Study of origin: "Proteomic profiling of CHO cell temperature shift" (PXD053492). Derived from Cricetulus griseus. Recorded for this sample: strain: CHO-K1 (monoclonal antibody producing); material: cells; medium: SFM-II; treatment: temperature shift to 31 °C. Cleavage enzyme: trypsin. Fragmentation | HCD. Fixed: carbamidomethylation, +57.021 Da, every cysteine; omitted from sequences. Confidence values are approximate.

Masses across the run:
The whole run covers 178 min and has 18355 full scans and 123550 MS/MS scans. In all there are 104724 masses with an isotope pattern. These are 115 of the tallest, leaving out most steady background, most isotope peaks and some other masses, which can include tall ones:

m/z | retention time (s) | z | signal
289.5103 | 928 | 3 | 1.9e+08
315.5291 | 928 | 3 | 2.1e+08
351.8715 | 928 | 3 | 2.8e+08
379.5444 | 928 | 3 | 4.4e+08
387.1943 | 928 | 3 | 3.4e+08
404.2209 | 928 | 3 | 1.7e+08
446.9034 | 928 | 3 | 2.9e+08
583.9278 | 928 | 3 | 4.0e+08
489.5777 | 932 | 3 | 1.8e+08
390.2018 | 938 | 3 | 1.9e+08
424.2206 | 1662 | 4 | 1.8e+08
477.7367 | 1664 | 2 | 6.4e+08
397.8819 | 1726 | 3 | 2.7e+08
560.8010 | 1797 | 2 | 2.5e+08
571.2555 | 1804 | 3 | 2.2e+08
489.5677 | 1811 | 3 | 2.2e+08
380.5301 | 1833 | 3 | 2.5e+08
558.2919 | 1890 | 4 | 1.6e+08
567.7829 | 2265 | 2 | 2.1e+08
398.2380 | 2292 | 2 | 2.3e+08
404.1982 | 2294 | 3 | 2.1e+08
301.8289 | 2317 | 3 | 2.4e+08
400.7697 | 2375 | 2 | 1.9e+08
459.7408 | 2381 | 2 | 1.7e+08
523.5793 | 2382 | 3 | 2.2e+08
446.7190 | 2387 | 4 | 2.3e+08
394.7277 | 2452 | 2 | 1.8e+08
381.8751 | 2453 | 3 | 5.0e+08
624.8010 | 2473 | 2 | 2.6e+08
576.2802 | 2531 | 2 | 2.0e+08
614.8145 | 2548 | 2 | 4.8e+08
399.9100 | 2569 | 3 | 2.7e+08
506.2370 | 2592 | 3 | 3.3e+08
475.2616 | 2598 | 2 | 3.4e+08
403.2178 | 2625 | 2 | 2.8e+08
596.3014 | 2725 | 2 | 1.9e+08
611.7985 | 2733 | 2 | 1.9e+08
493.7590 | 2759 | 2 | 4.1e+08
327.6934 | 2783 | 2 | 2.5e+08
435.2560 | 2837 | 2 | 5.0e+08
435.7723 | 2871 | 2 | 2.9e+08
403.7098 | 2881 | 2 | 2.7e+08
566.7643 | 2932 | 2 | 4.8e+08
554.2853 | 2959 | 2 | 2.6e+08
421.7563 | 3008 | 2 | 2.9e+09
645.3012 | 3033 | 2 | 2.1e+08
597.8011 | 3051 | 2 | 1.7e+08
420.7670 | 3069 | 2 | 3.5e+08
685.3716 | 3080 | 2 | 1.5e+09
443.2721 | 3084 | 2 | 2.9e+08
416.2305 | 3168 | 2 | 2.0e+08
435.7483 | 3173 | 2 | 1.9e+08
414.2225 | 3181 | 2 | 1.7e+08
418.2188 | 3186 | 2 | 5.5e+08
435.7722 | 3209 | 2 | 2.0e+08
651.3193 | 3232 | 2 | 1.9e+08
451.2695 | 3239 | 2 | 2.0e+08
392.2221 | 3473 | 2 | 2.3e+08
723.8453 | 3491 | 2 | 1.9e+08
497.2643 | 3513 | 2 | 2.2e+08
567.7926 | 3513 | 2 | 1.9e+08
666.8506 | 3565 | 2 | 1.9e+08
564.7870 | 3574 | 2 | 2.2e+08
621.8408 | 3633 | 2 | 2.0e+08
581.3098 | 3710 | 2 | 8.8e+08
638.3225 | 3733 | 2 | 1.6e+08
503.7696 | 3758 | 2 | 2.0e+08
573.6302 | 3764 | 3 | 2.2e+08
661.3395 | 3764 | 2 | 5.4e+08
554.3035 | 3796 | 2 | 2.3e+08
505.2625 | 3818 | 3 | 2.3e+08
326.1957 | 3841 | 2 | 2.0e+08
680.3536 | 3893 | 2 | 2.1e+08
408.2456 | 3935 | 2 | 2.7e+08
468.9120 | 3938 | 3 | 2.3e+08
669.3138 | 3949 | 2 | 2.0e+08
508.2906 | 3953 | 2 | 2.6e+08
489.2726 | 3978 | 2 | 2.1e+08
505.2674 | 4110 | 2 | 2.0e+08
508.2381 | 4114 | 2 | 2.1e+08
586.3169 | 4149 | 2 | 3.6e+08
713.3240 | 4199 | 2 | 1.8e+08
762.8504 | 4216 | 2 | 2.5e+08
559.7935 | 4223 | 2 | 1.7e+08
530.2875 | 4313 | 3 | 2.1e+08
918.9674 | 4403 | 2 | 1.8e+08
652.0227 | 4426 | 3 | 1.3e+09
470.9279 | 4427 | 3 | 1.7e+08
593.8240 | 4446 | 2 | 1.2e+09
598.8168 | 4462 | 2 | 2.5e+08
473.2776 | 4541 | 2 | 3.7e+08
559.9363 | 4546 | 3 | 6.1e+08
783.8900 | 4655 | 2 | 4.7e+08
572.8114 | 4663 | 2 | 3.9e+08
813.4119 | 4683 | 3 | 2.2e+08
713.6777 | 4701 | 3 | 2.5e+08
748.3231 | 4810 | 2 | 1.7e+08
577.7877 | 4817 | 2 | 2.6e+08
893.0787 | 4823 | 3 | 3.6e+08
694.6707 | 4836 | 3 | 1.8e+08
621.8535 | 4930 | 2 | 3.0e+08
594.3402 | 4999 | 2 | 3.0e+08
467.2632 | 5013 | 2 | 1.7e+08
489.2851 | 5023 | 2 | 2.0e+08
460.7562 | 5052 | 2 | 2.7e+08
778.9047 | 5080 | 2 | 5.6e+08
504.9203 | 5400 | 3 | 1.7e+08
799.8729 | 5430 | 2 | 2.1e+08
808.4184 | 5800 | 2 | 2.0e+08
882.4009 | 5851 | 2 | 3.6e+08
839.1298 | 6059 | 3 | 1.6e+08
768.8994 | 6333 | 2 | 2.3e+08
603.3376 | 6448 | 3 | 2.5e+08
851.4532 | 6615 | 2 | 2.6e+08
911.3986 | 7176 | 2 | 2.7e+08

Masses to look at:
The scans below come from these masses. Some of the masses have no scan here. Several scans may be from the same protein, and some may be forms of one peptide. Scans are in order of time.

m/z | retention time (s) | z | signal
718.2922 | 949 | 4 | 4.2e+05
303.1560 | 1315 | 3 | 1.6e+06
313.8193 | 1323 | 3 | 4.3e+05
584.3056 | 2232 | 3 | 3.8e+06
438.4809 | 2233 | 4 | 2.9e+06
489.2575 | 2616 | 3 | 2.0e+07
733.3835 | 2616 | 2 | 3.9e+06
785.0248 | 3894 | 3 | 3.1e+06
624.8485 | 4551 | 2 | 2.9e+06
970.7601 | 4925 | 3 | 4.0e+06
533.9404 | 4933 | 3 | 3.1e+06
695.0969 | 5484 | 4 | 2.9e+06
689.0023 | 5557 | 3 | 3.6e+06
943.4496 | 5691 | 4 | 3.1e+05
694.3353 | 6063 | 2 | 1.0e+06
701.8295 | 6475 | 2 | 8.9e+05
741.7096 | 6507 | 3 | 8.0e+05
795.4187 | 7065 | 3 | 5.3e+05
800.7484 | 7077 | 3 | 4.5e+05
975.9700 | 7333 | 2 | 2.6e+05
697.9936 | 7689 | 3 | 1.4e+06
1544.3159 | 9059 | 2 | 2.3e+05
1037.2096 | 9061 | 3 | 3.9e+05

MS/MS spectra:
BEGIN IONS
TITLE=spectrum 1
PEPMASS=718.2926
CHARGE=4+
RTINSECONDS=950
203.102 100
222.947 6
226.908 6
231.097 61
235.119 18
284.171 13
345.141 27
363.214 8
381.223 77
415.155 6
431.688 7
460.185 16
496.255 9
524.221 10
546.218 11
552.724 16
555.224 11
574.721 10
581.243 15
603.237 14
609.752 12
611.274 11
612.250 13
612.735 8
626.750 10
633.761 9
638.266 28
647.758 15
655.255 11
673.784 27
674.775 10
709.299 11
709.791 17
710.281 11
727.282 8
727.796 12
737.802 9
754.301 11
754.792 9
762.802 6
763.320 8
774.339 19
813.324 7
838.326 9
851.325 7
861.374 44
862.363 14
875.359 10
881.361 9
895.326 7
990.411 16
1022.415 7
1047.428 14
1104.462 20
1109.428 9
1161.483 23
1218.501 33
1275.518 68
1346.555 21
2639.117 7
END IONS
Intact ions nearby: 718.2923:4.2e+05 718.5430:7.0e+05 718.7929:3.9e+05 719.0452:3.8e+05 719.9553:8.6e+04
Possible identities:
  TENAGDQHGGGGGGGGSGAAGGGGGESYDDPHK, 99%
From: Heterogeneous nuclear ribonucleoprotein L (Hnrnpl, A0A8C2L885)
Fragment ions: 203.102 [a2]; 231.097 [b2]; 235.119 [PH internal]; 284.171 [y2]; 345.141 [b3]; 363.214 [y3-H2O]; 381.223 [y3]; 496.255 [y4]; 524.221 [y9++]; 552.724 [y10++]; 581.243 [y11++]; 609.752 [y12++]; 611.274 [y5]; 626.750 [b15++]; 638.266 [y13++]; 655.255 [b16++]; 673.784 [y14++]; 709.299 [y15++]; 727.282 [b18++]; 737.802 [y16++]; 754.301 [b19-NH3++]; 762.802 [b19++]; 774.339 [y6]; 861.374 [y7]; 990.411 [y8]; 1047.428 [y9]; 1104.462 [y10]; 1161.483 [y11]; 1218.501 [y12]; 1275.518 [y13]; 1346.555 [y14]

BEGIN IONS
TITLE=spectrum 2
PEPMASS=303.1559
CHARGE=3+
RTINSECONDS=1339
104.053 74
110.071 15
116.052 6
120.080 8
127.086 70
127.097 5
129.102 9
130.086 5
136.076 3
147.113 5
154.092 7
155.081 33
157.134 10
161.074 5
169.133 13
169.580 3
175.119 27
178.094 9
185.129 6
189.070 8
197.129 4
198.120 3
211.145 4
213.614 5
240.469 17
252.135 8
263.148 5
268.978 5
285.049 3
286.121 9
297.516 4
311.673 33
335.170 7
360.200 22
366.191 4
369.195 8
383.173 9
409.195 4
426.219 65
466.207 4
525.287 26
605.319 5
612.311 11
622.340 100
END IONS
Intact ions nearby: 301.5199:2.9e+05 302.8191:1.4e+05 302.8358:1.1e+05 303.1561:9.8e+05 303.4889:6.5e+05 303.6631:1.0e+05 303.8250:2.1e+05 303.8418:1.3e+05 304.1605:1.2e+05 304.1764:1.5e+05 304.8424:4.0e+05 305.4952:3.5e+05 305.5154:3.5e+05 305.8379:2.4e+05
Possible identities:
  MGPPVGGHR, 99%
From: Heterogeneous nuclear ribonucleoprotein L (Hnrnpl, A0A8C2L885)
Fragment ions: 104.053 [imm M]; 110.071 [imm H]; 127.086 [GP-CO internal]; 155.081 [GP internal]; 161.074 [a2]; 169.133 [PV-CO internal]; 175.119 [y1]; 189.070 [b2]; 197.129 [PV internal]; 213.614 [y4++]; 240.469 [y7+++]; 252.135 [GPP internal]; 263.148 [y5++]; 286.121 [b3]; 311.673 [y6++]; 360.200 [y7++]; 369.195 [y3]; 383.173 [b4]; 409.195 [y4-NH3]; 426.219 [y4]; 525.287 [y5]; 605.319 [y6-NH3]; 622.340 [y6]

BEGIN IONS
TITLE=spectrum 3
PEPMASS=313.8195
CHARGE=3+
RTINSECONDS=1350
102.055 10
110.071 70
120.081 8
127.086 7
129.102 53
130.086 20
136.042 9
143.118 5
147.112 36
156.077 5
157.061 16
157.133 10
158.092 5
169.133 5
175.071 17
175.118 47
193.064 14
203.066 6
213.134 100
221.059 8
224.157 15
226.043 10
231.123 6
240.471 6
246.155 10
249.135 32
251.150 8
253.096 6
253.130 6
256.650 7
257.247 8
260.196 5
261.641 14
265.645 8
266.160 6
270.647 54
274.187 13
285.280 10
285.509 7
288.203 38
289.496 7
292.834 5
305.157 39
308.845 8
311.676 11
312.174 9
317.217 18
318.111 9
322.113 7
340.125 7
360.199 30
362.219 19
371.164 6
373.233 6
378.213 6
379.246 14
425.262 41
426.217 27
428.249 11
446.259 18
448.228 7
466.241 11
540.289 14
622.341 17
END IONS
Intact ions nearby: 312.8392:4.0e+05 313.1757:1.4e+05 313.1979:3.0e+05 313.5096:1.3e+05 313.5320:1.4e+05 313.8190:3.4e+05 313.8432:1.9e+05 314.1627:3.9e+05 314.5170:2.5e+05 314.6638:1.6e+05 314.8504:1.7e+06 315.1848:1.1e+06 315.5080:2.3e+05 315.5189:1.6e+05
Against scan 2, the neutral mass is about 31.99 Da heavier. Shared peaks include that scan's y1, y4, y6, y6++, y7++ and y7+++. Moved by the same mass: that scan's b2 to 221.059, b3 to 318.111.
Possible identities:
  M(diox)GPPVGGHR, 85%
From: Heterogeneous nuclear ribonucleoprotein L (Hnrnpl, A0A8C2L885)
Fragment ions: 110.071 [imm H]; 136.042 [a1]; 158.092 [y1-NH3]; 175.118 [y1]; 193.064 [a2]; 221.059 [b2]; 240.471 [y7+++]; 311.676 [y6++]; 312.174 [y2]; 318.111 [b3]; 360.199 [y7++]; 426.217 [y4]; 448.228 [PVGGH internal]; 622.341 [y6]

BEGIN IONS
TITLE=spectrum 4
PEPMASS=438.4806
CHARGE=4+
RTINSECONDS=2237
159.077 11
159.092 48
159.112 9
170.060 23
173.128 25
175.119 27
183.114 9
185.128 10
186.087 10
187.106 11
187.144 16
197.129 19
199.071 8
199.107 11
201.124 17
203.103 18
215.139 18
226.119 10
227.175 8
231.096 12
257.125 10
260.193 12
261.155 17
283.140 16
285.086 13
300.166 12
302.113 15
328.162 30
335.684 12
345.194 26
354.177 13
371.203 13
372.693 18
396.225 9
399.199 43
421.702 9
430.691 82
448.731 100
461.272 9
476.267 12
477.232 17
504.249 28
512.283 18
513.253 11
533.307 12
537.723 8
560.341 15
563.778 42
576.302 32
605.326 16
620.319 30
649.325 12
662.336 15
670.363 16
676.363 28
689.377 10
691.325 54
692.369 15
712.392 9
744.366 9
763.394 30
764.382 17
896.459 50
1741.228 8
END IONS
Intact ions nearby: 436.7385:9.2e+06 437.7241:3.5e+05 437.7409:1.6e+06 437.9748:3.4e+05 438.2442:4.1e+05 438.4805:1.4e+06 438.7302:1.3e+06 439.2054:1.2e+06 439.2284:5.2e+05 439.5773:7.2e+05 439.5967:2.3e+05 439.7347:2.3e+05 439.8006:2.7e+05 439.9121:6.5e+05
Possible identities:
  AGGAAAIITEPEHTKER, 99%
From: Protein RCC2 (Rcc2, A0A3L7I8Y1)
Fragment ions: 175.119 [y1]; 186.087 [b3]; 257.125 [b4]; 300.166 [a5]; 328.162 [b5]; 335.684 [y5++]; 371.203 [a6]; 399.199 [b6]; 448.731 [y7++]; 504.249 [y8-H2O++]; 512.283 [b7]; 513.253 [y8++]; 533.307 [y4]; 563.778 [y9++]; 620.319 [y10++]; 670.363 [y5]; 896.459 [y7]

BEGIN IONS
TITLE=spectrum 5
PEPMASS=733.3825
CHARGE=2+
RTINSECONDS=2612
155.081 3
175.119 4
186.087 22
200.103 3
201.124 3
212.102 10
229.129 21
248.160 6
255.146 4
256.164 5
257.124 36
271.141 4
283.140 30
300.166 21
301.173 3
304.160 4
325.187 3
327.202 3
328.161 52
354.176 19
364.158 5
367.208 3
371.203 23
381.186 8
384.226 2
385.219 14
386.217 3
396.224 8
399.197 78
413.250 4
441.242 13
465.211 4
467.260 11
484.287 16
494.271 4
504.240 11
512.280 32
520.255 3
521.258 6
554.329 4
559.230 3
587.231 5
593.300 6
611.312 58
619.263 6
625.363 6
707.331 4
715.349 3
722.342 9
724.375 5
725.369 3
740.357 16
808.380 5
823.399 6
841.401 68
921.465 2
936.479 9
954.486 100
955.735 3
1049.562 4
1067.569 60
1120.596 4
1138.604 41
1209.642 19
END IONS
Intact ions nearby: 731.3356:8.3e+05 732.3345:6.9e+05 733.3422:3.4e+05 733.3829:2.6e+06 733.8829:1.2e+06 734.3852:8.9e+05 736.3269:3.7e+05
Relative to scan 4, this peptide measures about 285.14 Da lighter. Shared peaks include that scan's b3, b4, b5, b6 and b7. Shifted by that mass: scan 4's y4 to 248.160 (y2 here), y5 to 385.219 (y3 here), y7 to 611.312 (y5 here).
Possible identities:
  AGGAAAIITEPEHTK, 99%
From: Protein RCC2 (Rcc2, A0A3L7I8Y1)
Fragment ions: 186.087 [b3]; 200.103 [GAA internal]; 229.129 [a4]; 248.160 [y2]; 256.164 [AAI internal]; 257.124 [b4]; 271.141 [GAAA internal]; 300.166 [a5]; 327.202 [AAAI internal]; 328.161 [b5]; 364.158 [PEH internal]; 367.208 [y3-H2O]; 371.203 [a6]; 381.186 [b6-H2O]; 385.219 [y3]; 399.197 [b6]; 465.211 [PEHT internal]; 484.287 [a7]; 494.271 [b7-H2O]; 512.280 [b7]; 593.300 [y5-H2O]; 611.312 [y5]; 625.363 [b8]; 722.342 [y6-H2O]; 724.375 [parent-H2O++]; 740.357 [y6]; 823.399 [y7-H2O]; 841.401 [y7]; 936.479 [y8-H2O]; 954.486 [y8]; 1049.562 [y9-H2O]; 1067.569 [y9]; 1120.596 [y10-H2O]; 1138.604 [y10]; 1209.642 [y11]

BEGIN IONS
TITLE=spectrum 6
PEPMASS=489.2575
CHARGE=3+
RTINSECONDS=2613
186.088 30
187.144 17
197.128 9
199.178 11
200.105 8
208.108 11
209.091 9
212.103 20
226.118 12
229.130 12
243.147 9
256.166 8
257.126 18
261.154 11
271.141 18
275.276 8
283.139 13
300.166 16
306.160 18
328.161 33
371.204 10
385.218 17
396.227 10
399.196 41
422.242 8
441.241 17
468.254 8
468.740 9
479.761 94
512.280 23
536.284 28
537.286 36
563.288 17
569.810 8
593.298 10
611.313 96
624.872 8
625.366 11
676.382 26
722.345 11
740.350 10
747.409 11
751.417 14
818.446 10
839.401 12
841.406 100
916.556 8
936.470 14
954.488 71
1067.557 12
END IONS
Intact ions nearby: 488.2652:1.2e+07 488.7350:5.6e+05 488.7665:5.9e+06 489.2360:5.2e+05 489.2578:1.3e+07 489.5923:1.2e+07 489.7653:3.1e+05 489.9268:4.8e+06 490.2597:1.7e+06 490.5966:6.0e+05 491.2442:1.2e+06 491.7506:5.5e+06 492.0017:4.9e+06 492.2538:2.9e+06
The same neutral mass as scan 5, in a different charge state and at about the same time. Shared peaks include that scan's b7, b8, y3, y5, y6, y7, y8 and y9.
Possible identities:
  AGGAAAIITEPEHTK, 99%
From: Protein RCC2 (Rcc2, A0A3L7I8Y1)
Fragment ions: 186.088 [b3]; 229.130 [a4]; 256.166 [AAI internal]; 257.126 [b4]; 271.141 [GAAA internal]; 300.166 [a5]; 306.160 [y5++]; 328.161 [b5]; 371.204 [a6]; 385.218 [y3]; 399.196 [b6]; 468.740 [y8-H2O++]; 512.280 [b7]; 569.810 [y10++]; 593.298 [y5-H2O]; 611.313 [y5]; 625.366 [b8]; 722.345 [y6-H2O]; 740.350 [y6]; 841.406 [y7]; 936.470 [y8-H2O]; 954.488 [y8]; 1067.557 [y9]

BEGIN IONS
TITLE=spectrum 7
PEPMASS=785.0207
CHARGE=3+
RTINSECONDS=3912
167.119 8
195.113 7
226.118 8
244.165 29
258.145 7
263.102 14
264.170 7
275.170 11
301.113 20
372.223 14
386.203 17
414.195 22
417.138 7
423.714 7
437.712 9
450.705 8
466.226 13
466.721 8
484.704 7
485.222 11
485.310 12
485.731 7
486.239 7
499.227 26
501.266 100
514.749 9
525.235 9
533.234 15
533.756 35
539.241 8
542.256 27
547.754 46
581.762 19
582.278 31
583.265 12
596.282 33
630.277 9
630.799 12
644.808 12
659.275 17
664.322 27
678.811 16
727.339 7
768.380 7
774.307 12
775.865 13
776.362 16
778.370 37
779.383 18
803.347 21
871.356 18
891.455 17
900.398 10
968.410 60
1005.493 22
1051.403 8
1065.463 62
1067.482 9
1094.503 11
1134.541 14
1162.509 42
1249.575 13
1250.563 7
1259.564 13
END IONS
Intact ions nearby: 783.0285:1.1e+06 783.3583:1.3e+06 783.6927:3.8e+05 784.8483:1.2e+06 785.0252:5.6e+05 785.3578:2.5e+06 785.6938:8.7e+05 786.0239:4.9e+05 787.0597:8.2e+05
Possible identities:
  YGPQYGHPPPPPPPPDYGPHAD, 90%
From: Heterogeneous nuclear ribonucleoprotein L (Hnrnpl, A0A8C2L885)
Fragment ions: 167.119 [PP-CO internal]; 195.113 [PP internal]; 226.118 [PQ internal]; 450.705 [b8++]; 484.704 [y9++]; 499.227 [b9++]; 533.234 [y10++]; 539.241 [b10-NH3++]; 547.754 [b10++]; 581.762 [y11++]; 583.265 [PQYGH internal]; 596.282 [b11++]; 644.808 [b12++]; 659.275 [y6]; 678.811 [y13++]; 727.339 [y14++]; 774.307 [y7]; 775.865 [y15++]; 776.362 [y15++ 13C]; 803.347 [b7]; 871.356 [y8]; 900.398 [b8]; 968.410 [y9]; 1065.463 [y10]; 1094.503 [b10]; 1162.509 [y11]; 1259.564 [y12]

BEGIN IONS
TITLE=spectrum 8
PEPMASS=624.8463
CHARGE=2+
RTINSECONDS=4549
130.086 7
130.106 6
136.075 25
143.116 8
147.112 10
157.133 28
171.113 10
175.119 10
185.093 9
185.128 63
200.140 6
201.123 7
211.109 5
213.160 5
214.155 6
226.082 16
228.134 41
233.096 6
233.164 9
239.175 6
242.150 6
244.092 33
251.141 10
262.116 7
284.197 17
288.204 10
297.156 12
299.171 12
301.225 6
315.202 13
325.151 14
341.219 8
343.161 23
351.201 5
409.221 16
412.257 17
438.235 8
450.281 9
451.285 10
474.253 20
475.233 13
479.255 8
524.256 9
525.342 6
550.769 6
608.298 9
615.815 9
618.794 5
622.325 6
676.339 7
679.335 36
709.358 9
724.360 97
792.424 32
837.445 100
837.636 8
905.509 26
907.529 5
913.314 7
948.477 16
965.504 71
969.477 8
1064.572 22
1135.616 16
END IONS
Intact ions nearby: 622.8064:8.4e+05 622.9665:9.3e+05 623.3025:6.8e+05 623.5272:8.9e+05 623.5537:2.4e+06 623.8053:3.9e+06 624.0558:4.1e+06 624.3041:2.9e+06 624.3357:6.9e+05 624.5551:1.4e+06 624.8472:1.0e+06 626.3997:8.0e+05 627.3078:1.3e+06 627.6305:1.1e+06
Possible identities:
  IAVQIVTDAYR, 99%
From: Malic enzyme (A0A8C2QNI5)
Fragment ions: 136.075 [imm Y]; 143.116 [AV-CO internal]; 157.133 [a2]; 171.113 [AV internal]; 175.119 [y1]; 185.128 [b2]; 200.140 [VQ-CO internal]; 201.123 [VT internal]; 213.160 [IV internal]; 214.155 [QI-CO internal]; 228.134 [VQ internal]; 242.150 [QI internal]; 284.197 [b3]; 299.171 [AVQ internal]; 341.219 [VQI internal]; 409.221 [y3]; 412.257 [b4]; 474.253 [y8-H2O++]; 525.342 [b5]; 724.360 [y6]; 837.445 [y7]; 948.477 [y8-NH3]; 965.504 [y8]; 1064.572 [y9]; 1135.616 [y10]
Probable second peptide in the scan: ENVLIAEGAGFK [z=2] - 147.112 [y1]; 244.092 [b2]; 343.161 [b3]; 351.201 [y3]; 792.424 [y8]; 905.509 [y9]

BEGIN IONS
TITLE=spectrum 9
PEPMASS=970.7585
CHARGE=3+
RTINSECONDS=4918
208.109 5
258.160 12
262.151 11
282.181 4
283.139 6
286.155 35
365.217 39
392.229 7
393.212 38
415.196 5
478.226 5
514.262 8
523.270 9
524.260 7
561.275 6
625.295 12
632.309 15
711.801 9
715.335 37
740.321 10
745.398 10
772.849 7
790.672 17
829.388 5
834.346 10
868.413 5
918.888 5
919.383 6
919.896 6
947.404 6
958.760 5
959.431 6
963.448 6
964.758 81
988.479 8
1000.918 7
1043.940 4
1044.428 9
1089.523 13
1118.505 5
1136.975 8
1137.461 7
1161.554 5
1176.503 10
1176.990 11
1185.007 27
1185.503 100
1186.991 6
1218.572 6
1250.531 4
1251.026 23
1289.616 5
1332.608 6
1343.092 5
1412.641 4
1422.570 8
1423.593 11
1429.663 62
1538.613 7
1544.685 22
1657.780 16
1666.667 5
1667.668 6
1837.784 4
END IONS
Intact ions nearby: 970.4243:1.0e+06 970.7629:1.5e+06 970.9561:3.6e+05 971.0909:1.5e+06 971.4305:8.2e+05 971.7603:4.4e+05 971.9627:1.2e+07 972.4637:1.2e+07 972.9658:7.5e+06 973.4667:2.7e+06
Possible identities:
  QPAIMPGQSYGLEDGSCSYKDFSESR at M+1, 40%
  QPAIMPGQ(deam)SYGLEDGSCSYKDFSESR, 15%
The extra dalton could be deamidation or an isotope peak.
From: Heterogeneous nuclear ribonucleoprotein L (Hnrnpl, A0A8C2L885), if the peptide is right
Fragment ions under the best match: 208.109 [b2-H2O]; 262.151 [y2]; 282.181 [PAI internal]; 283.139 [PGQ internal]; 392.229 [b4-H2O]; 393.212 [b4-NH3]; 478.226 [y4]; 523.270 [b5-H2O]; 524.260 [b5-NH3]; 625.295 [y5]; 711.801 [y12++]; 740.321 [y6]; 868.413 [y7]; 918.888 [y16++]; 919.383 [y16++ 13C]; 964.758 [parent-NH3+++]; 1043.940 [y18++]; 1118.505 [y9]; 1176.503 [y21-NH3++]; 1185.007 [y21++]; 1185.503 [y21++ 13C]; 1250.531 [y22++]; 1251.026 [b23-H2O++]; 1544.685 [b15]; 1666.667 [y14]; 1667.668 [y14 13C]

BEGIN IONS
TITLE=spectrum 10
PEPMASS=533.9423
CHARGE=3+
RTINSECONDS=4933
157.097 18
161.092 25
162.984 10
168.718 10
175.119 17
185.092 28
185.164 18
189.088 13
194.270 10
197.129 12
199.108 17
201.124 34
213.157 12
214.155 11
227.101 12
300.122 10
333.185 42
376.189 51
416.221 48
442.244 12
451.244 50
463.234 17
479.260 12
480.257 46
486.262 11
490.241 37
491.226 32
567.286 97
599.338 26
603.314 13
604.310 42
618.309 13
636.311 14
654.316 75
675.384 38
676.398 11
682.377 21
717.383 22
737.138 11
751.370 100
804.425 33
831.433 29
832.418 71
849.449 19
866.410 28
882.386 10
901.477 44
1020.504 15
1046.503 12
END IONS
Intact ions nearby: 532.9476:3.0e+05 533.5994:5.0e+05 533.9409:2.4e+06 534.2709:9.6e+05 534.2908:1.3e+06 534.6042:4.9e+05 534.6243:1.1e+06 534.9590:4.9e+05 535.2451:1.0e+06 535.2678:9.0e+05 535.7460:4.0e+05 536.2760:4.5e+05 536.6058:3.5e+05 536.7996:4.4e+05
Possible identities:
  QLEHLLDPSSFTGR, 99%
From: Adenylosuccinate lyase (ADSL, D0UZH8)
Fragment ions: 157.097 [PS-CO internal]; 175.119 [y1]; 185.092 [PS internal]; 214.155 [a2]; 333.185 [y3]; 376.189 [y7++]; 416.221 [b7-H2O++]; 463.234 [y4-NH3]; 479.260 [HLLD internal]; 480.257 [y4]; 490.241 [y9++]; 491.226 [b4-NH3]; 567.286 [y5]; 603.314 [b5-H2O]; 604.310 [b5-NH3]; 636.311 [y6-H2O]; 654.316 [y6]; 717.383 [b6-NH3]; 751.370 [y7]; 831.433 [b7-H2O]; 832.418 [b7-NH3]; 849.449 [b7]; 866.410 [y8]

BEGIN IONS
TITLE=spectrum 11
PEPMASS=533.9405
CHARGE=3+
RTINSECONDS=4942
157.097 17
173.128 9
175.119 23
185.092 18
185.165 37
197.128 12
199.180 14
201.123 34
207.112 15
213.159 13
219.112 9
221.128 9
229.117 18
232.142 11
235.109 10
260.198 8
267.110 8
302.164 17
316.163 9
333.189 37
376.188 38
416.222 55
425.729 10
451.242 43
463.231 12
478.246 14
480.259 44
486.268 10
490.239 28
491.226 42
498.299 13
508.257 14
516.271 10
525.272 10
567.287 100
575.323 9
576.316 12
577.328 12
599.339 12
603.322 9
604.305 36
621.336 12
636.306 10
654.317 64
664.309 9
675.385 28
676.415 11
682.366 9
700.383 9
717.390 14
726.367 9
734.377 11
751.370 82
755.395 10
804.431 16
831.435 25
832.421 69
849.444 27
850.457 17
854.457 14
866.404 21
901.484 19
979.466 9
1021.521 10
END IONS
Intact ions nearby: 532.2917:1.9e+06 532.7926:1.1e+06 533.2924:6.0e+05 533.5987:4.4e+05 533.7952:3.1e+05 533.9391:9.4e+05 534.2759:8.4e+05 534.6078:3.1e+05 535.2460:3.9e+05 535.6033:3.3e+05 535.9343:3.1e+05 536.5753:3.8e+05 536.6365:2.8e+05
The same precursor as scan 10 and at about the same time. The peaks in common include scan 10's y3, y4, y5, y6, y7, y7++, y8 and y9++.
Possible identities:
  QLEHLLDPSSFTGR, 99%
From: Adenylosuccinate lyase (ADSL, D0UZH8)
Fragment ions: 157.097 [PS-CO internal]; 175.119 [y1]; 185.092 [PS internal]; 201.123 [LD-CO internal]; 207.112 [SF-CO internal]; 229.117 [LD internal]; 232.142 [y2]; 235.109 [SF internal]; 267.110 [EH internal]; 302.164 [b5-H2O++]; 316.163 [y3-NH3]; 333.189 [y3]; 376.188 [y7++]; 416.222 [b7-H2O++]; 463.231 [y4-NH3]; 480.259 [y4]; 490.239 [y9++]; 491.226 [b4-NH3]; 508.257 [b4]; 567.287 [y5]; 603.322 [b5-H2O]; 604.305 [b5-NH3]; 621.336 [b5]; 636.306 [y6-H2O]; 654.317 [y6]; 717.390 [b6-NH3]; 751.370 [y7]; 831.435 [b7-H2O]; 832.421 [b7-NH3]; 849.444 [b7]; 866.404 [y8]; 979.466 [y9]

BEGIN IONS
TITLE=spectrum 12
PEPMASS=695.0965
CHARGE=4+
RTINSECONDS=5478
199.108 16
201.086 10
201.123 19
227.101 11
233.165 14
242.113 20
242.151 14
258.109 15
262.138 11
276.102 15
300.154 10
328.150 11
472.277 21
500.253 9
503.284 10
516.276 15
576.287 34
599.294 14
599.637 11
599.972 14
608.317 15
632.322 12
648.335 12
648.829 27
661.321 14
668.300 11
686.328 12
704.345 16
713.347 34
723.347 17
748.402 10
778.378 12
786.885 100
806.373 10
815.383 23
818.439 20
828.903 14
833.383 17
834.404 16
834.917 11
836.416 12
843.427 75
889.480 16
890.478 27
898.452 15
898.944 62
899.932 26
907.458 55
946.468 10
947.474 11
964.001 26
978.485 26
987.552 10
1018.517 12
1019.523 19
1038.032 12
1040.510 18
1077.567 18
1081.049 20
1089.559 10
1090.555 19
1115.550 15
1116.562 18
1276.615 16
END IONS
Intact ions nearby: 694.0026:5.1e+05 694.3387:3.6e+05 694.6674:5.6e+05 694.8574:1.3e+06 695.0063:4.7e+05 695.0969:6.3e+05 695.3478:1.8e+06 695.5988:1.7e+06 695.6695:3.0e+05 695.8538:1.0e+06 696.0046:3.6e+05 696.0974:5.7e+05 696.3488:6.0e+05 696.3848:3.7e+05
Possible identities:
  GTTGTQASFLQLFEGDHQKVEQLDK, 99%
From: Adenylosuccinate lyase (ADSL, D0UZH8)
Fragment ions: 242.113 [b3-H2O]; 242.151 [LQ internal]; 258.109 [EQ internal]; 262.138 [y2]; 503.284 [y4]; 632.322 [y5]; 648.829 [y11++]; 704.345 [y12-H2O++]; 713.347 [y12++]; 778.378 [y13-NH3++]; 786.885 [y13++]; 833.383 [b9-H2O]; 834.917 [y14-NH3++]; 843.427 [y14++]; 898.452 [y15-H2O++]; 898.944 [y15-NH3++]; 907.458 [y15++]; 946.468 [b10-H2O]; 947.474 [b10-H2O 13C]; 964.001 [y16++]; 987.552 [y8]; 1081.049 [y18++]; 1116.562 [y19++]
Probable second peptide in the scan: IGEAEAAVIEAMGK [z=2] - 300.154 [b3]; 648.335 [y6]; 818.439 [y8]; 889.480 [y9]; 1018.517 [y10]; 1089.559 [y11]

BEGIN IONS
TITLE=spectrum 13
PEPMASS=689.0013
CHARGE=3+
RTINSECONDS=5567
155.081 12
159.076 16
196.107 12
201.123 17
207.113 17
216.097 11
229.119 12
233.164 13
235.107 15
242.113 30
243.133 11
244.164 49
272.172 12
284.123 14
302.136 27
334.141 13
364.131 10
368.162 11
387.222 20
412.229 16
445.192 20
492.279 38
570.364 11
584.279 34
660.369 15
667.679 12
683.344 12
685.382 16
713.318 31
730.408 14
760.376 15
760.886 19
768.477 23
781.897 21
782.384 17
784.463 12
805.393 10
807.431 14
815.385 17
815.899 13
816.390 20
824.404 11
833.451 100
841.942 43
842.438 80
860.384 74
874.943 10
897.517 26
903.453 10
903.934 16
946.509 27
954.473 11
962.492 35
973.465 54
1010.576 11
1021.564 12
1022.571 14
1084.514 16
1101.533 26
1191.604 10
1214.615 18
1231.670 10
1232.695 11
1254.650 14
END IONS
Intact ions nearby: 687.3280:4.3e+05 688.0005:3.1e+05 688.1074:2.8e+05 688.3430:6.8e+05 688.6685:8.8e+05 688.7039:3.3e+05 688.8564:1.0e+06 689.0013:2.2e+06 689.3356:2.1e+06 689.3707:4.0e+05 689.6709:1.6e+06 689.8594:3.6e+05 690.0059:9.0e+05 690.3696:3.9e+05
Possible identities:
  GTTGTQASFLQLFEGDHQK, 99%
From: Adenylosuccinate lyase (ADSL, D0UZH8)
Fragment ions: 159.076 [b2]; 242.113 [b3-H2O]; 334.141 [FEG internal]; 412.229 [y3]; 584.279 [y5]; 713.318 [y6]; 760.376 [y13++]; 815.899 [y14-NH3++]; 824.404 [y14++]; 860.384 [y7]; 874.943 [y15++]; 903.453 [y16++]; 973.465 [y8]; 1084.514 [y9-NH3]; 1101.533 [y9]; 1214.615 [y10]
Probable second peptide in the scan: VSDIEPIMPFTK [z=2] - 302.136 [b3]; 492.279 [y4]; 833.451 [y7]; 962.492 [y8]

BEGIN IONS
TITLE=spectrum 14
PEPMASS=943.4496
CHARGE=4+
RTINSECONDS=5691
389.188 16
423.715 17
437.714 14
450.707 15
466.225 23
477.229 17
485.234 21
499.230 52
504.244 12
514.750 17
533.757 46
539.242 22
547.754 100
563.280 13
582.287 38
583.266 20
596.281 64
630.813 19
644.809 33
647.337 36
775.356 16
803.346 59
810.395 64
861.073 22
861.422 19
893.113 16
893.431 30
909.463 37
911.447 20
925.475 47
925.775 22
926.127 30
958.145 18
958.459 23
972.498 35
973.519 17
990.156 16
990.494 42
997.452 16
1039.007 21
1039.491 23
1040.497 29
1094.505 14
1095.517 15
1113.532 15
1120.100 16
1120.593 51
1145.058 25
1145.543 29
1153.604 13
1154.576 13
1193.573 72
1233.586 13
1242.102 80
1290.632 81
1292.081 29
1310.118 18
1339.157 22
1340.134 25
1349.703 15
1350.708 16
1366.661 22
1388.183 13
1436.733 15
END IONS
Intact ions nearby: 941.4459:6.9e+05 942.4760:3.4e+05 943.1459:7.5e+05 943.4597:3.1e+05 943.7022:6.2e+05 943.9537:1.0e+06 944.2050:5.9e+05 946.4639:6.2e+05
Relative to scan 7, the neutral mass is about 1417.73 Da heavier. Shared peaks include scan 7's b7, b8++, b9++, b10, b10++, b11++ and b12++. Moved by the same mass, divided by the ion's charge: that scan's y9++ to 1193.573 (y22++ here), y10++ to 1242.102 (y23++ here), y11++ to 1290.632 (y24++ here).
Possible identities:
  YGPQYGHPPPPPPPPDYGPHADSPVLMVYGLDQSK, 99%
From: Heterogeneous nuclear ribonucleoprotein L (Hnrnpl, A0A8C2L885)
Fragment ions: 450.707 [b8++]; 477.229 [y4]; 499.230 [b9++]; 504.244 [PPPPD internal]; 539.242 [b10-NH3++]; 547.754 [b10++]; 583.266 [PQYGH internal]; 596.281 [b11++]; 644.809 [b12++]; 647.337 [y6]; 775.356 [a7]; 803.346 [b7]; 810.395 [y7]; 893.113 [y25+++]; 909.463 [y8]; 990.156 [y28+++]; 990.494 [y28+++ 13C]; 997.452 [b9]; 1039.007 [y19++]; 1040.497 [y9]; 1094.505 [b10]; 1095.517 [b10 13C]; 1145.058 [y21++]; 1153.604 [y10]; 1193.573 [y22++]; 1233.586 [y23-NH3++]; 1242.102 [y23++]; 1290.632 [y24++]; 1339.157 [y25++]; 1349.703 [y12]; 1350.708 [y12 13C]; 1436.733 [y13]

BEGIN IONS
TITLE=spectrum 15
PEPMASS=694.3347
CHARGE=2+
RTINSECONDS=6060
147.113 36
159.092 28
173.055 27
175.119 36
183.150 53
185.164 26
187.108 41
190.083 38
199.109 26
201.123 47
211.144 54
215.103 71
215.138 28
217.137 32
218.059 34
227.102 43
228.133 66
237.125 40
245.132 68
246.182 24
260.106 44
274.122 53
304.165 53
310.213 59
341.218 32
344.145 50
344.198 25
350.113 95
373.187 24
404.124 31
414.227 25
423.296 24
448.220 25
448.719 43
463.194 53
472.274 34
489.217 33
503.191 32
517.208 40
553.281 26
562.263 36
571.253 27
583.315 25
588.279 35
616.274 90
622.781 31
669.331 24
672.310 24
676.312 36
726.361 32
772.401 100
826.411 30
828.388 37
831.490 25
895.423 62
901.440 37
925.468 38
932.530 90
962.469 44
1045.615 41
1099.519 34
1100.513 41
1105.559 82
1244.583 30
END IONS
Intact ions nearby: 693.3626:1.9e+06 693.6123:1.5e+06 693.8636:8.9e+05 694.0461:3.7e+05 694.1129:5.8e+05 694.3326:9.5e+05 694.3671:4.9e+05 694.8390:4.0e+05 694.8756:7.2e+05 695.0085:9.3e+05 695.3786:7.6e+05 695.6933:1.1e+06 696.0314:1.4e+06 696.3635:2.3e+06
Possible identities:
  VCENIPIVLCGN, 99%
From: GTP-binding nuclear protein Ran (Ran, A0A8C2MF66)
Fragment ions: 173.055 [y2-NH3]; 190.083 [y2]; 260.106 [b2]; 310.213 [PIV internal]; 350.113 [y3]; 373.187 [VLC internal]; 404.124 [CEN internal]; 423.296 [IPIV internal]; 463.194 [y4]; 503.191 [b4]; 517.208 [CENI internal]; 562.263 [y5]; 588.279 [a5]; 616.274 [b5]; 772.401 [y7]; 826.411 [b7]

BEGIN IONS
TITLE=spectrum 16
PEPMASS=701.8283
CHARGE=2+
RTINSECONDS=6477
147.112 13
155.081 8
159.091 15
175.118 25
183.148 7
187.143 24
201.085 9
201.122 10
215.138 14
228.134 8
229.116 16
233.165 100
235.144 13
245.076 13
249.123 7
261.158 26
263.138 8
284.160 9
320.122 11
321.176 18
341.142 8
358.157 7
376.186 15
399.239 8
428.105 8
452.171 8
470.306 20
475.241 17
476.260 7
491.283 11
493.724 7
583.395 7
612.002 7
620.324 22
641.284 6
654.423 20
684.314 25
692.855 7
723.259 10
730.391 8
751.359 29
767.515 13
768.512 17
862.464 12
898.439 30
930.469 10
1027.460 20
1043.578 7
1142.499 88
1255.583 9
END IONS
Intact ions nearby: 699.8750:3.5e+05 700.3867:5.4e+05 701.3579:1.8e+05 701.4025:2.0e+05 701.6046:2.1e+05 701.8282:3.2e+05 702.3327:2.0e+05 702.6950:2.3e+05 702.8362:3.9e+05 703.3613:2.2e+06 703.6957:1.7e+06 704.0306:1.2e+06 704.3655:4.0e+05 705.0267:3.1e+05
Possible identities:
  FLDEFMEAVSSK, 99%
From: Malic enzyme (A0A8C2QNI5)
Fragment ions: 147.112 [y1]; 201.085 [EA internal]; 201.122 [LD-CO internal]; 229.116 [LD internal]; 233.165 [a2]; 245.076 [DE internal]; 261.158 [b2]; 321.176 [y3]; 358.157 [LDE internal]; 376.186 [b3]; 491.283 [y5]; 620.324 [y6]; 751.359 [y7]; 898.439 [y8]; 1142.499 [y10]; 1255.583 [y11]
Probable second peptide in the scan: VYEELLAIPVVR [z=2] - 175.118 [y1]; 263.138 [b2]; 470.306 [y4]; 583.395 [y5]; 654.423 [y6]; 767.515 [y7]

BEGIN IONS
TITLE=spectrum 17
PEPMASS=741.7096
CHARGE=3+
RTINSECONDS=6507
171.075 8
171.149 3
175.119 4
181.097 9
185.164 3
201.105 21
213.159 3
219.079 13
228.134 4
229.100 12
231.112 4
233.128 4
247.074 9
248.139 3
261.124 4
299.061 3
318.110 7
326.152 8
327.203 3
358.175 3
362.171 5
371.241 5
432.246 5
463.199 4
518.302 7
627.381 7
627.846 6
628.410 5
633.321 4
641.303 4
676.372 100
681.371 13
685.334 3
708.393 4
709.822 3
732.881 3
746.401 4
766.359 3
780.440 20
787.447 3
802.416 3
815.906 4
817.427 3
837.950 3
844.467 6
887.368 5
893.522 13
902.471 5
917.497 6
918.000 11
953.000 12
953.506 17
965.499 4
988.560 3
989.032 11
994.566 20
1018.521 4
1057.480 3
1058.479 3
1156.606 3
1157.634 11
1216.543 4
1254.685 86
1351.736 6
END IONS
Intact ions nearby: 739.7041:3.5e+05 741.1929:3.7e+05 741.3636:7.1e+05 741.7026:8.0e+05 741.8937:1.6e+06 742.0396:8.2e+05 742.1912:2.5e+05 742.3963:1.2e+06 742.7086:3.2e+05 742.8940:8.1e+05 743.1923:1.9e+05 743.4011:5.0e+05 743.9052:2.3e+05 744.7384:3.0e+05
Possible identities:
  DMAAFN(deam)ERPIIFALSNPTSK, 30%
From: Malic enzyme (A0A8C2QNI5), if the peptide is right
Fragment ions: 219.079 [a2]; 247.074 [b2]; 318.110 [b3]; 432.246 [y4]; 633.321 [y6]; 746.401 [y7]; 817.427 [y8]; 844.467 [y15++]; 918.000 [y16++]; 953.506 [y17++]; 989.032 [y18++]

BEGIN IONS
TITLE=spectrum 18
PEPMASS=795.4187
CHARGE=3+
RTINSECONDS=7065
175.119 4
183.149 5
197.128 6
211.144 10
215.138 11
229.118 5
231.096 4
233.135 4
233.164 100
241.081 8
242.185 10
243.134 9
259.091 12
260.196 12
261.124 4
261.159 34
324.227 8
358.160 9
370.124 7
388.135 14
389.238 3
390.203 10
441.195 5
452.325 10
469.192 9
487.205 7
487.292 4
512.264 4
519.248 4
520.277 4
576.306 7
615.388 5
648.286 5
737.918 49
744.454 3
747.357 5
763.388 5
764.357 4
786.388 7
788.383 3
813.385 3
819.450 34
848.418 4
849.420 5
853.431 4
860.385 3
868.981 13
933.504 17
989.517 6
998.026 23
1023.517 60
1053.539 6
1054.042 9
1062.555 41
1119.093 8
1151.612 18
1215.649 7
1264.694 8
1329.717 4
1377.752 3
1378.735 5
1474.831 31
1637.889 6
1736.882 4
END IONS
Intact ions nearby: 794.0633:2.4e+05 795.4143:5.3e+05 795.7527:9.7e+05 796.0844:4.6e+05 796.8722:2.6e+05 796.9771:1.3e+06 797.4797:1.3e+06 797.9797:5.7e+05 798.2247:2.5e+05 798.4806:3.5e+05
Possible identities:
  FLEEEVYPLLKPYGSVMELK, 99%
From: Adenylosuccinate lyase (ADSL, D0UZH8)
Fragment ions: 183.149 [PL-CO internal]; 211.144 [PL internal]; 215.138 [LE-CO internal]; 229.118 [EV internal]; 231.096 [EE-CO internal]; 233.164 [a2]; 241.081 [EE-H2O internal]; 242.185 [y2-H2O]; 243.134 [LE internal]; 259.091 [EE internal]; 260.196 [y2]; 261.124 [YP internal]; 261.159 [b2]; 324.227 [PLL internal]; 358.160 [EEV internal]; 370.124 [EEE-H2O internal]; 388.135 [EEE internal]; 389.238 [y3]; 390.203 [b3]; 452.325 [PLLK internal]; 487.205 [EEEV internal]; 487.292 [YPLL internal]; 512.264 [y9++]; 519.248 [b4]; 520.277 [y4]; 576.306 [y10++]; 648.286 [b5]; 737.918 [y13++]; 747.357 [b6]; 819.450 [y14++]; 868.981 [y15++]; 933.504 [y16++]; 998.026 [y17++]; 1023.517 [y9]; 1053.539 [y18-H2O++]; 1054.042 [y18-H2O++ 13C]; 1062.555 [y18++]; 1119.093 [y19++]; 1151.612 [y10]; 1264.694 [y11]; 1474.831 [y13]; 1637.889 [y14]

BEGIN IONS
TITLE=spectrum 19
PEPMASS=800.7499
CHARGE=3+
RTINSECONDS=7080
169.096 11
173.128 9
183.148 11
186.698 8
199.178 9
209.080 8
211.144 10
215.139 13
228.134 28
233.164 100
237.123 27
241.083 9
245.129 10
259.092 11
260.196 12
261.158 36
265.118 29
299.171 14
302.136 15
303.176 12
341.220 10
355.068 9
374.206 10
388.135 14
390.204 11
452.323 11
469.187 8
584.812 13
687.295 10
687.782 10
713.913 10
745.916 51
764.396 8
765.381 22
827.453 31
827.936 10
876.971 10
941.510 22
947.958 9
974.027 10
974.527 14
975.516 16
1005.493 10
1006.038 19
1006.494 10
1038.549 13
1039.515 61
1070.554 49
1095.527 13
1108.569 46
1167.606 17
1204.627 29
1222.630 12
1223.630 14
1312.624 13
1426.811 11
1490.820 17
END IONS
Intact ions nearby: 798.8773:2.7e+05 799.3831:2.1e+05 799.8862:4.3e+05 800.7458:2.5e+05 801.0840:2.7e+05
Against scan 18, this peptide measures about 15.99 Da heavier. Recurring here: that scan's b2, b3 and y2. Moved by the same mass, divided by the ion's charge: scan 18's y9 to 1039.515, y10 to 1167.606, y13 to 1490.820, y13++ to 745.916, y14++ to 827.453.
Possible identities:
  FLEEEVYPLLKPYGSVM(ox)ELK, 99%
From: Adenylosuccinate lyase (ADSL, D0UZH8)
Fragment ions: 183.148 [PL-CO internal]; 211.144 [PL internal]; 233.164 [a2]; 241.083 [EE-H2O internal]; 259.092 [EE internal]; 260.196 [y2]; 261.158 [b2]; 374.206 [YPL internal]; 388.135 [EEE internal]; 390.204 [b3]; 452.323 [PLLK internal]; 713.913 [y13-CH4SO++]; 745.916 [y13++]; 827.453 [y14++]; 876.971 [y15++]; 941.510 [y16++]; 974.027 [y17-CH4SO++]; 974.527 [y17-CH4SO++ 13C]; 975.516 [y9-CH4SO]; 1006.038 [y17++]; 1006.494 [b17++]; 1038.549 [y18-CH4SO++]; 1039.515 [y9]; 1070.554 [y18++]; 1167.606 [y10]; 1490.820 [y13]

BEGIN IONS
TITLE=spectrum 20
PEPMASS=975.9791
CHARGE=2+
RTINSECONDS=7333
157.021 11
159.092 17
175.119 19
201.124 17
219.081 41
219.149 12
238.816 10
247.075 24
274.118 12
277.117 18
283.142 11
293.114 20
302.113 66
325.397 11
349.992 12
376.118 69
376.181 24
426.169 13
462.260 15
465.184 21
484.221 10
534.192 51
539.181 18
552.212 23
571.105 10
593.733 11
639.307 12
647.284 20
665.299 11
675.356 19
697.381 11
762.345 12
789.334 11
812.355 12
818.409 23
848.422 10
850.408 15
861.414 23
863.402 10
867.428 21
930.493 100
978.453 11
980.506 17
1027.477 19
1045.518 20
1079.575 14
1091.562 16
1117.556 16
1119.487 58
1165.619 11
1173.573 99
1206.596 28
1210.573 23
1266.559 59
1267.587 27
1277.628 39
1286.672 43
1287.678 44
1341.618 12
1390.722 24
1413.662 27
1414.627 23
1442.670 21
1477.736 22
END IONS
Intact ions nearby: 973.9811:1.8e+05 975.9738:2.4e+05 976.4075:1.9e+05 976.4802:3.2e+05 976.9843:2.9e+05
Possible identities:
  DWYSILGADPSANVSDLK, 90%
From: DnaJ homolog subfamily C member 24 (Dnajc24, G3GZA5)
Fragment ions: 159.092 [imm W]; 274.118 [a2]; 302.113 [b2]; 462.260 [y4]; 465.184 [b3]; 534.192 [b4-H2O]; 552.212 [b4]; 647.284 [b5-H2O]; 665.299 [b5]; 675.356 [y6]; 930.493 [y9]; 1045.518 [y10]; 1173.573 [y12]; 1286.672 [y13]; 1287.678 [y13 13C]

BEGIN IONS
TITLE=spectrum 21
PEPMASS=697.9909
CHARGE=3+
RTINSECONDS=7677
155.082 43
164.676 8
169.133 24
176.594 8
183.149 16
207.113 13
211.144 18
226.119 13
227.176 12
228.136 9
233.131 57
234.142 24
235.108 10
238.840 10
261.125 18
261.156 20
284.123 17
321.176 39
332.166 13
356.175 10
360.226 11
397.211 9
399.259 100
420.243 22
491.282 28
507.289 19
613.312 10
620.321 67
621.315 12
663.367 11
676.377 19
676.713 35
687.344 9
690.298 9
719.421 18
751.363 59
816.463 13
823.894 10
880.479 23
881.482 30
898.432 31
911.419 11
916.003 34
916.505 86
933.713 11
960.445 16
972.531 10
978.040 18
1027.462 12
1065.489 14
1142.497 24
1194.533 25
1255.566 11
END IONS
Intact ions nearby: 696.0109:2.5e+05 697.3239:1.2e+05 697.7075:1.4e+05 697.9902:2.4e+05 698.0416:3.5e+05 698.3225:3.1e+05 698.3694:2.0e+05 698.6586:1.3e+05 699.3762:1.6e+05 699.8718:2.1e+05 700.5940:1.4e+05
Relative to scan 16, this peptide measures about 689.31 Da heavier. Shared peaks include scan 16's y3, y5, y6, y7, y8, y10 and y11. Moved by the same mass: that scan's b3 to 1065.489 (b9 here).
Possible identities:
  GPEYDKFLDEFMEAVSSK, 99%
From: Malic enzyme (A0A8C2QNI5)
Fragment ions: 155.082 [b2]; 234.142 [y2]; 284.123 [b3]; 321.176 [y3]; 420.243 [y4]; 491.282 [y5]; 620.321 [y6]; 690.298 [b6]; 751.363 [y7]; 898.432 [y8]; 960.445 [y16-H2O++]; 1027.462 [y9]; 1065.489 [b9]; 1142.497 [y10]; 1194.533 [b10]; 1255.566 [y11]

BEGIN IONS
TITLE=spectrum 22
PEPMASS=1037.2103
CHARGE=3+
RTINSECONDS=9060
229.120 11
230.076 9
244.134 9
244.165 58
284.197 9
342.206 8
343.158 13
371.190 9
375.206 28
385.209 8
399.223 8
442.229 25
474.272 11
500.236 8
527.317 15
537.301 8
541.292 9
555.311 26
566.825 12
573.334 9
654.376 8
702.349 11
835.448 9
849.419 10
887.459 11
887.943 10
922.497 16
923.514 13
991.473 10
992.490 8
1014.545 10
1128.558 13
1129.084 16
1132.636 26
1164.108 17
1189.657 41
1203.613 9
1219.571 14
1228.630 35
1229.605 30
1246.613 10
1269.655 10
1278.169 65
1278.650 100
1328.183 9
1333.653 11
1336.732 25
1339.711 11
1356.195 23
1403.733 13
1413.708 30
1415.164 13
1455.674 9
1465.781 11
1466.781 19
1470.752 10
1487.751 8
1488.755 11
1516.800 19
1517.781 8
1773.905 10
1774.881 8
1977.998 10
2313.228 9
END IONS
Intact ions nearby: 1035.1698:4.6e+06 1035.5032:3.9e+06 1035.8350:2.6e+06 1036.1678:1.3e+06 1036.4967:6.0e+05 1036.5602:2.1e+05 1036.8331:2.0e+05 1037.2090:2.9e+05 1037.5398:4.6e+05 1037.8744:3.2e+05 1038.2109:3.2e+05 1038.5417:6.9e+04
Possible identities:
  GLIDGVVEADLVEALQEFGPISYVVVMPK with a sodium ion in place of a proton (+21.982 Da); the site is not settled, 90%
From: Heterogeneous nuclear ribonucleoprotein L (Hnrnpl, A0A8C2L885)
Fragment ions: 229.120 [ID internal]; 244.165 [y2]; 284.197 [b3]; 371.190 [LQE internal]; 375.206 [y3]; 385.209 [IDGV internal]; 399.223 [b4]; 442.229 [EALQ internal]; 474.272 [y4]; 527.317 [a6]; 537.301 [b6-H2O]; 555.311 [b6]; 566.825 [y10++]; 573.334 [y5]; 654.376 [b7]; 922.497 [y8]; 991.473 [b10]; 1132.636 [y10]; 1164.108 [y21++]; 1189.657 [y11]; 1203.613 [b12]; 1228.630 [y22++]; 1269.655 [y23-NH3++]; 1278.169 [y23++]; 1336.732 [y12]; 1356.195 [y25++]; 1413.708 [y26++]; 1465.781 [y13]; 1466.781 [y13 13C]; 1516.800 [b15]; 1517.781 [y28-H2O++]; 1773.905 [b17]; 1977.998 [b19]

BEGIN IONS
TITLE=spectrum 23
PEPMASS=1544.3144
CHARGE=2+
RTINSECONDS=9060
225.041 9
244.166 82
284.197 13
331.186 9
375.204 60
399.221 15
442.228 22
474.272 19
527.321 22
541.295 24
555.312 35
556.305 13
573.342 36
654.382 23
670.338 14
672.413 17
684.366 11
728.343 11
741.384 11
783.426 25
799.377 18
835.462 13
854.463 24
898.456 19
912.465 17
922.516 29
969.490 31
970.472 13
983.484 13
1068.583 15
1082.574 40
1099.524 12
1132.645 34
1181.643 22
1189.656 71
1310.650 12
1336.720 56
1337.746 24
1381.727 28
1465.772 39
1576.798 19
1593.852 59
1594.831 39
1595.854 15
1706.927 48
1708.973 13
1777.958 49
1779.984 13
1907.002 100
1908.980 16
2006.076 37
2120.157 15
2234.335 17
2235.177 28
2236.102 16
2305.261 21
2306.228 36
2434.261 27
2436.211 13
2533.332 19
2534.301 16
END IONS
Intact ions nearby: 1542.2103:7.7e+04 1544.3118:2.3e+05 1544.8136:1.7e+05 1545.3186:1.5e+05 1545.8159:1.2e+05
Against scan 22, the neutral mass is about 21.99 Da lighter. Recurring here: scan 22's y3, y4, y5, y8, y10, y11, y12 and y13. Moved by the same mass: scan 22's b10 to 969.490, b12 to 1181.643.
Possible identities:
  GLIDGVVEADLVEALQEFGPISYVVVMPK, 99%
From: Heterogeneous nuclear ribonucleoprotein L (Hnrnpl, A0A8C2L885)
Fragment ions: 244.166 [y2]; 284.197 [b3]; 375.204 [y3]; 399.221 [b4]; 442.228 [EALQ internal]; 474.272 [y4]; 527.321 [a6]; 555.312 [b6]; 573.342 [y5]; 654.382 [b7]; 672.413 [y6]; 783.426 [b8]; 854.463 [b9]; 922.516 [y8]; 969.490 [b10]; 1082.574 [b11]; 1132.645 [y10]; 1181.643 [b12]; 1189.656 [y11]; 1336.720 [y12]; 1381.727 [b14]; 1465.772 [y13]; 1576.798 [y14-NH3]; 1593.852 [y14]; 1706.927 [y15]; 1777.958 [y16]; 1907.002 [y17]; 2006.076 [y18]; 2235.177 [b22-H2O]; 2434.261 [y22]; 2533.332 [y23]

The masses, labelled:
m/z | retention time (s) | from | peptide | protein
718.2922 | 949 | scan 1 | TENAGDQHGGGGGGGGSGAAGGGGGESYDDPHK | Hnrnpl
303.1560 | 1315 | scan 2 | MGPPVGGHR | Hnrnpl
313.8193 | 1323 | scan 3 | M(diox)GPPVGGHR | Hnrnpl
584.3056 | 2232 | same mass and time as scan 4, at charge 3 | AGGAAAIITEPEHTKER | Rcc2
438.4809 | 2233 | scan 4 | AGGAAAIITEPEHTKER | Rcc2
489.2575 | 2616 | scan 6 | AGGAAAIITEPEHTK | Rcc2
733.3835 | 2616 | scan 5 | AGGAAAIITEPEHTK | Rcc2
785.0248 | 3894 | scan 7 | YGPQYGHPPPPPPPPDYGPHAD | Hnrnpl
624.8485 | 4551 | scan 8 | IAVQIVTDAYR | Malic enzyme (A0A8C2QNI5)
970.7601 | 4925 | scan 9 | QPAIMPGQSYGLEDGSCSYKDFSESR at M+1 (only a guess) | Hnrnpl, if the peptide is right
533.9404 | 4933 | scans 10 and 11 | QLEHLLDPSSFTGR | ADSL
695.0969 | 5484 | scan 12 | GTTGTQASFLQLFEGDHQKVEQLDK | ADSL
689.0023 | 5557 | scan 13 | GTTGTQASFLQLFEGDHQK | ADSL
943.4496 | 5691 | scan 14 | YGPQYGHPPPPPPPPDYGPHADSPVLMVYGLDQSK | Hnrnpl
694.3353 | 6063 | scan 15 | VCENIPIVLCGN | Ran
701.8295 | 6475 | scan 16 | FLDEFMEAVSSK | Malic enzyme (A0A8C2QNI5)
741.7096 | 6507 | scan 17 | DMAAFN(deam)ERPIIFALSNPTSK (only a guess) | Malic enzyme (A0A8C2QNI5), if the peptide is right
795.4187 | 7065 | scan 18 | FLEEEVYPLLKPYGSVMELK | ADSL
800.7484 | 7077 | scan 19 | FLEEEVYPLLKPYGSVM(ox)ELK | ADSL
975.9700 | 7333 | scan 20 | DWYSILGADPSANVSDLK | Dnajc24
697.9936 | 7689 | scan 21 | GPEYDKFLDEFMEAVSSK | Malic enzyme (A0A8C2QNI5)
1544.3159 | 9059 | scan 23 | GLIDGVVEADLVEALQEFGPISYVVVMPK | Hnrnpl
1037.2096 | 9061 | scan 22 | GLIDGVVEADLVEALQEFGPISYVVVMPK, carrying a sodium ion in place of a proton (+21.982 Da) at an undetermined site | Hnrnpl

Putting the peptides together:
- Scans 1, 2, 3, 7, 14, 22 and 23: 5 peptides of Heterogeneous nuclear ribonucleoprotein L (Hnrnpl, A0A8C2L885). These scans cover residues 63-95, 106-134, 381-389 and 395-429 of its 625 residues. Scan 9 may belong here too.
- Scans 4, 5 and 6: 2 peptides of Protein RCC2 (Rcc2, A0A3L7I8Y1). These scans cover residues 76-92 of its 520 residues.
- Scans 8, 16 and 21: 3 peptides of Malic enzyme (A0A8C2QNI5). These scans cover residues 218-235 and 513-523 of its 578 residues. Scan 17 may belong here too.
- Scans 10, 11, 12, 13, 18 and 19: 4 peptides of Adenylosuccinate lyase (ADSL, D0UZH8). These scans cover residues 200-224, 439-452 and 460-479 of its 484 residues.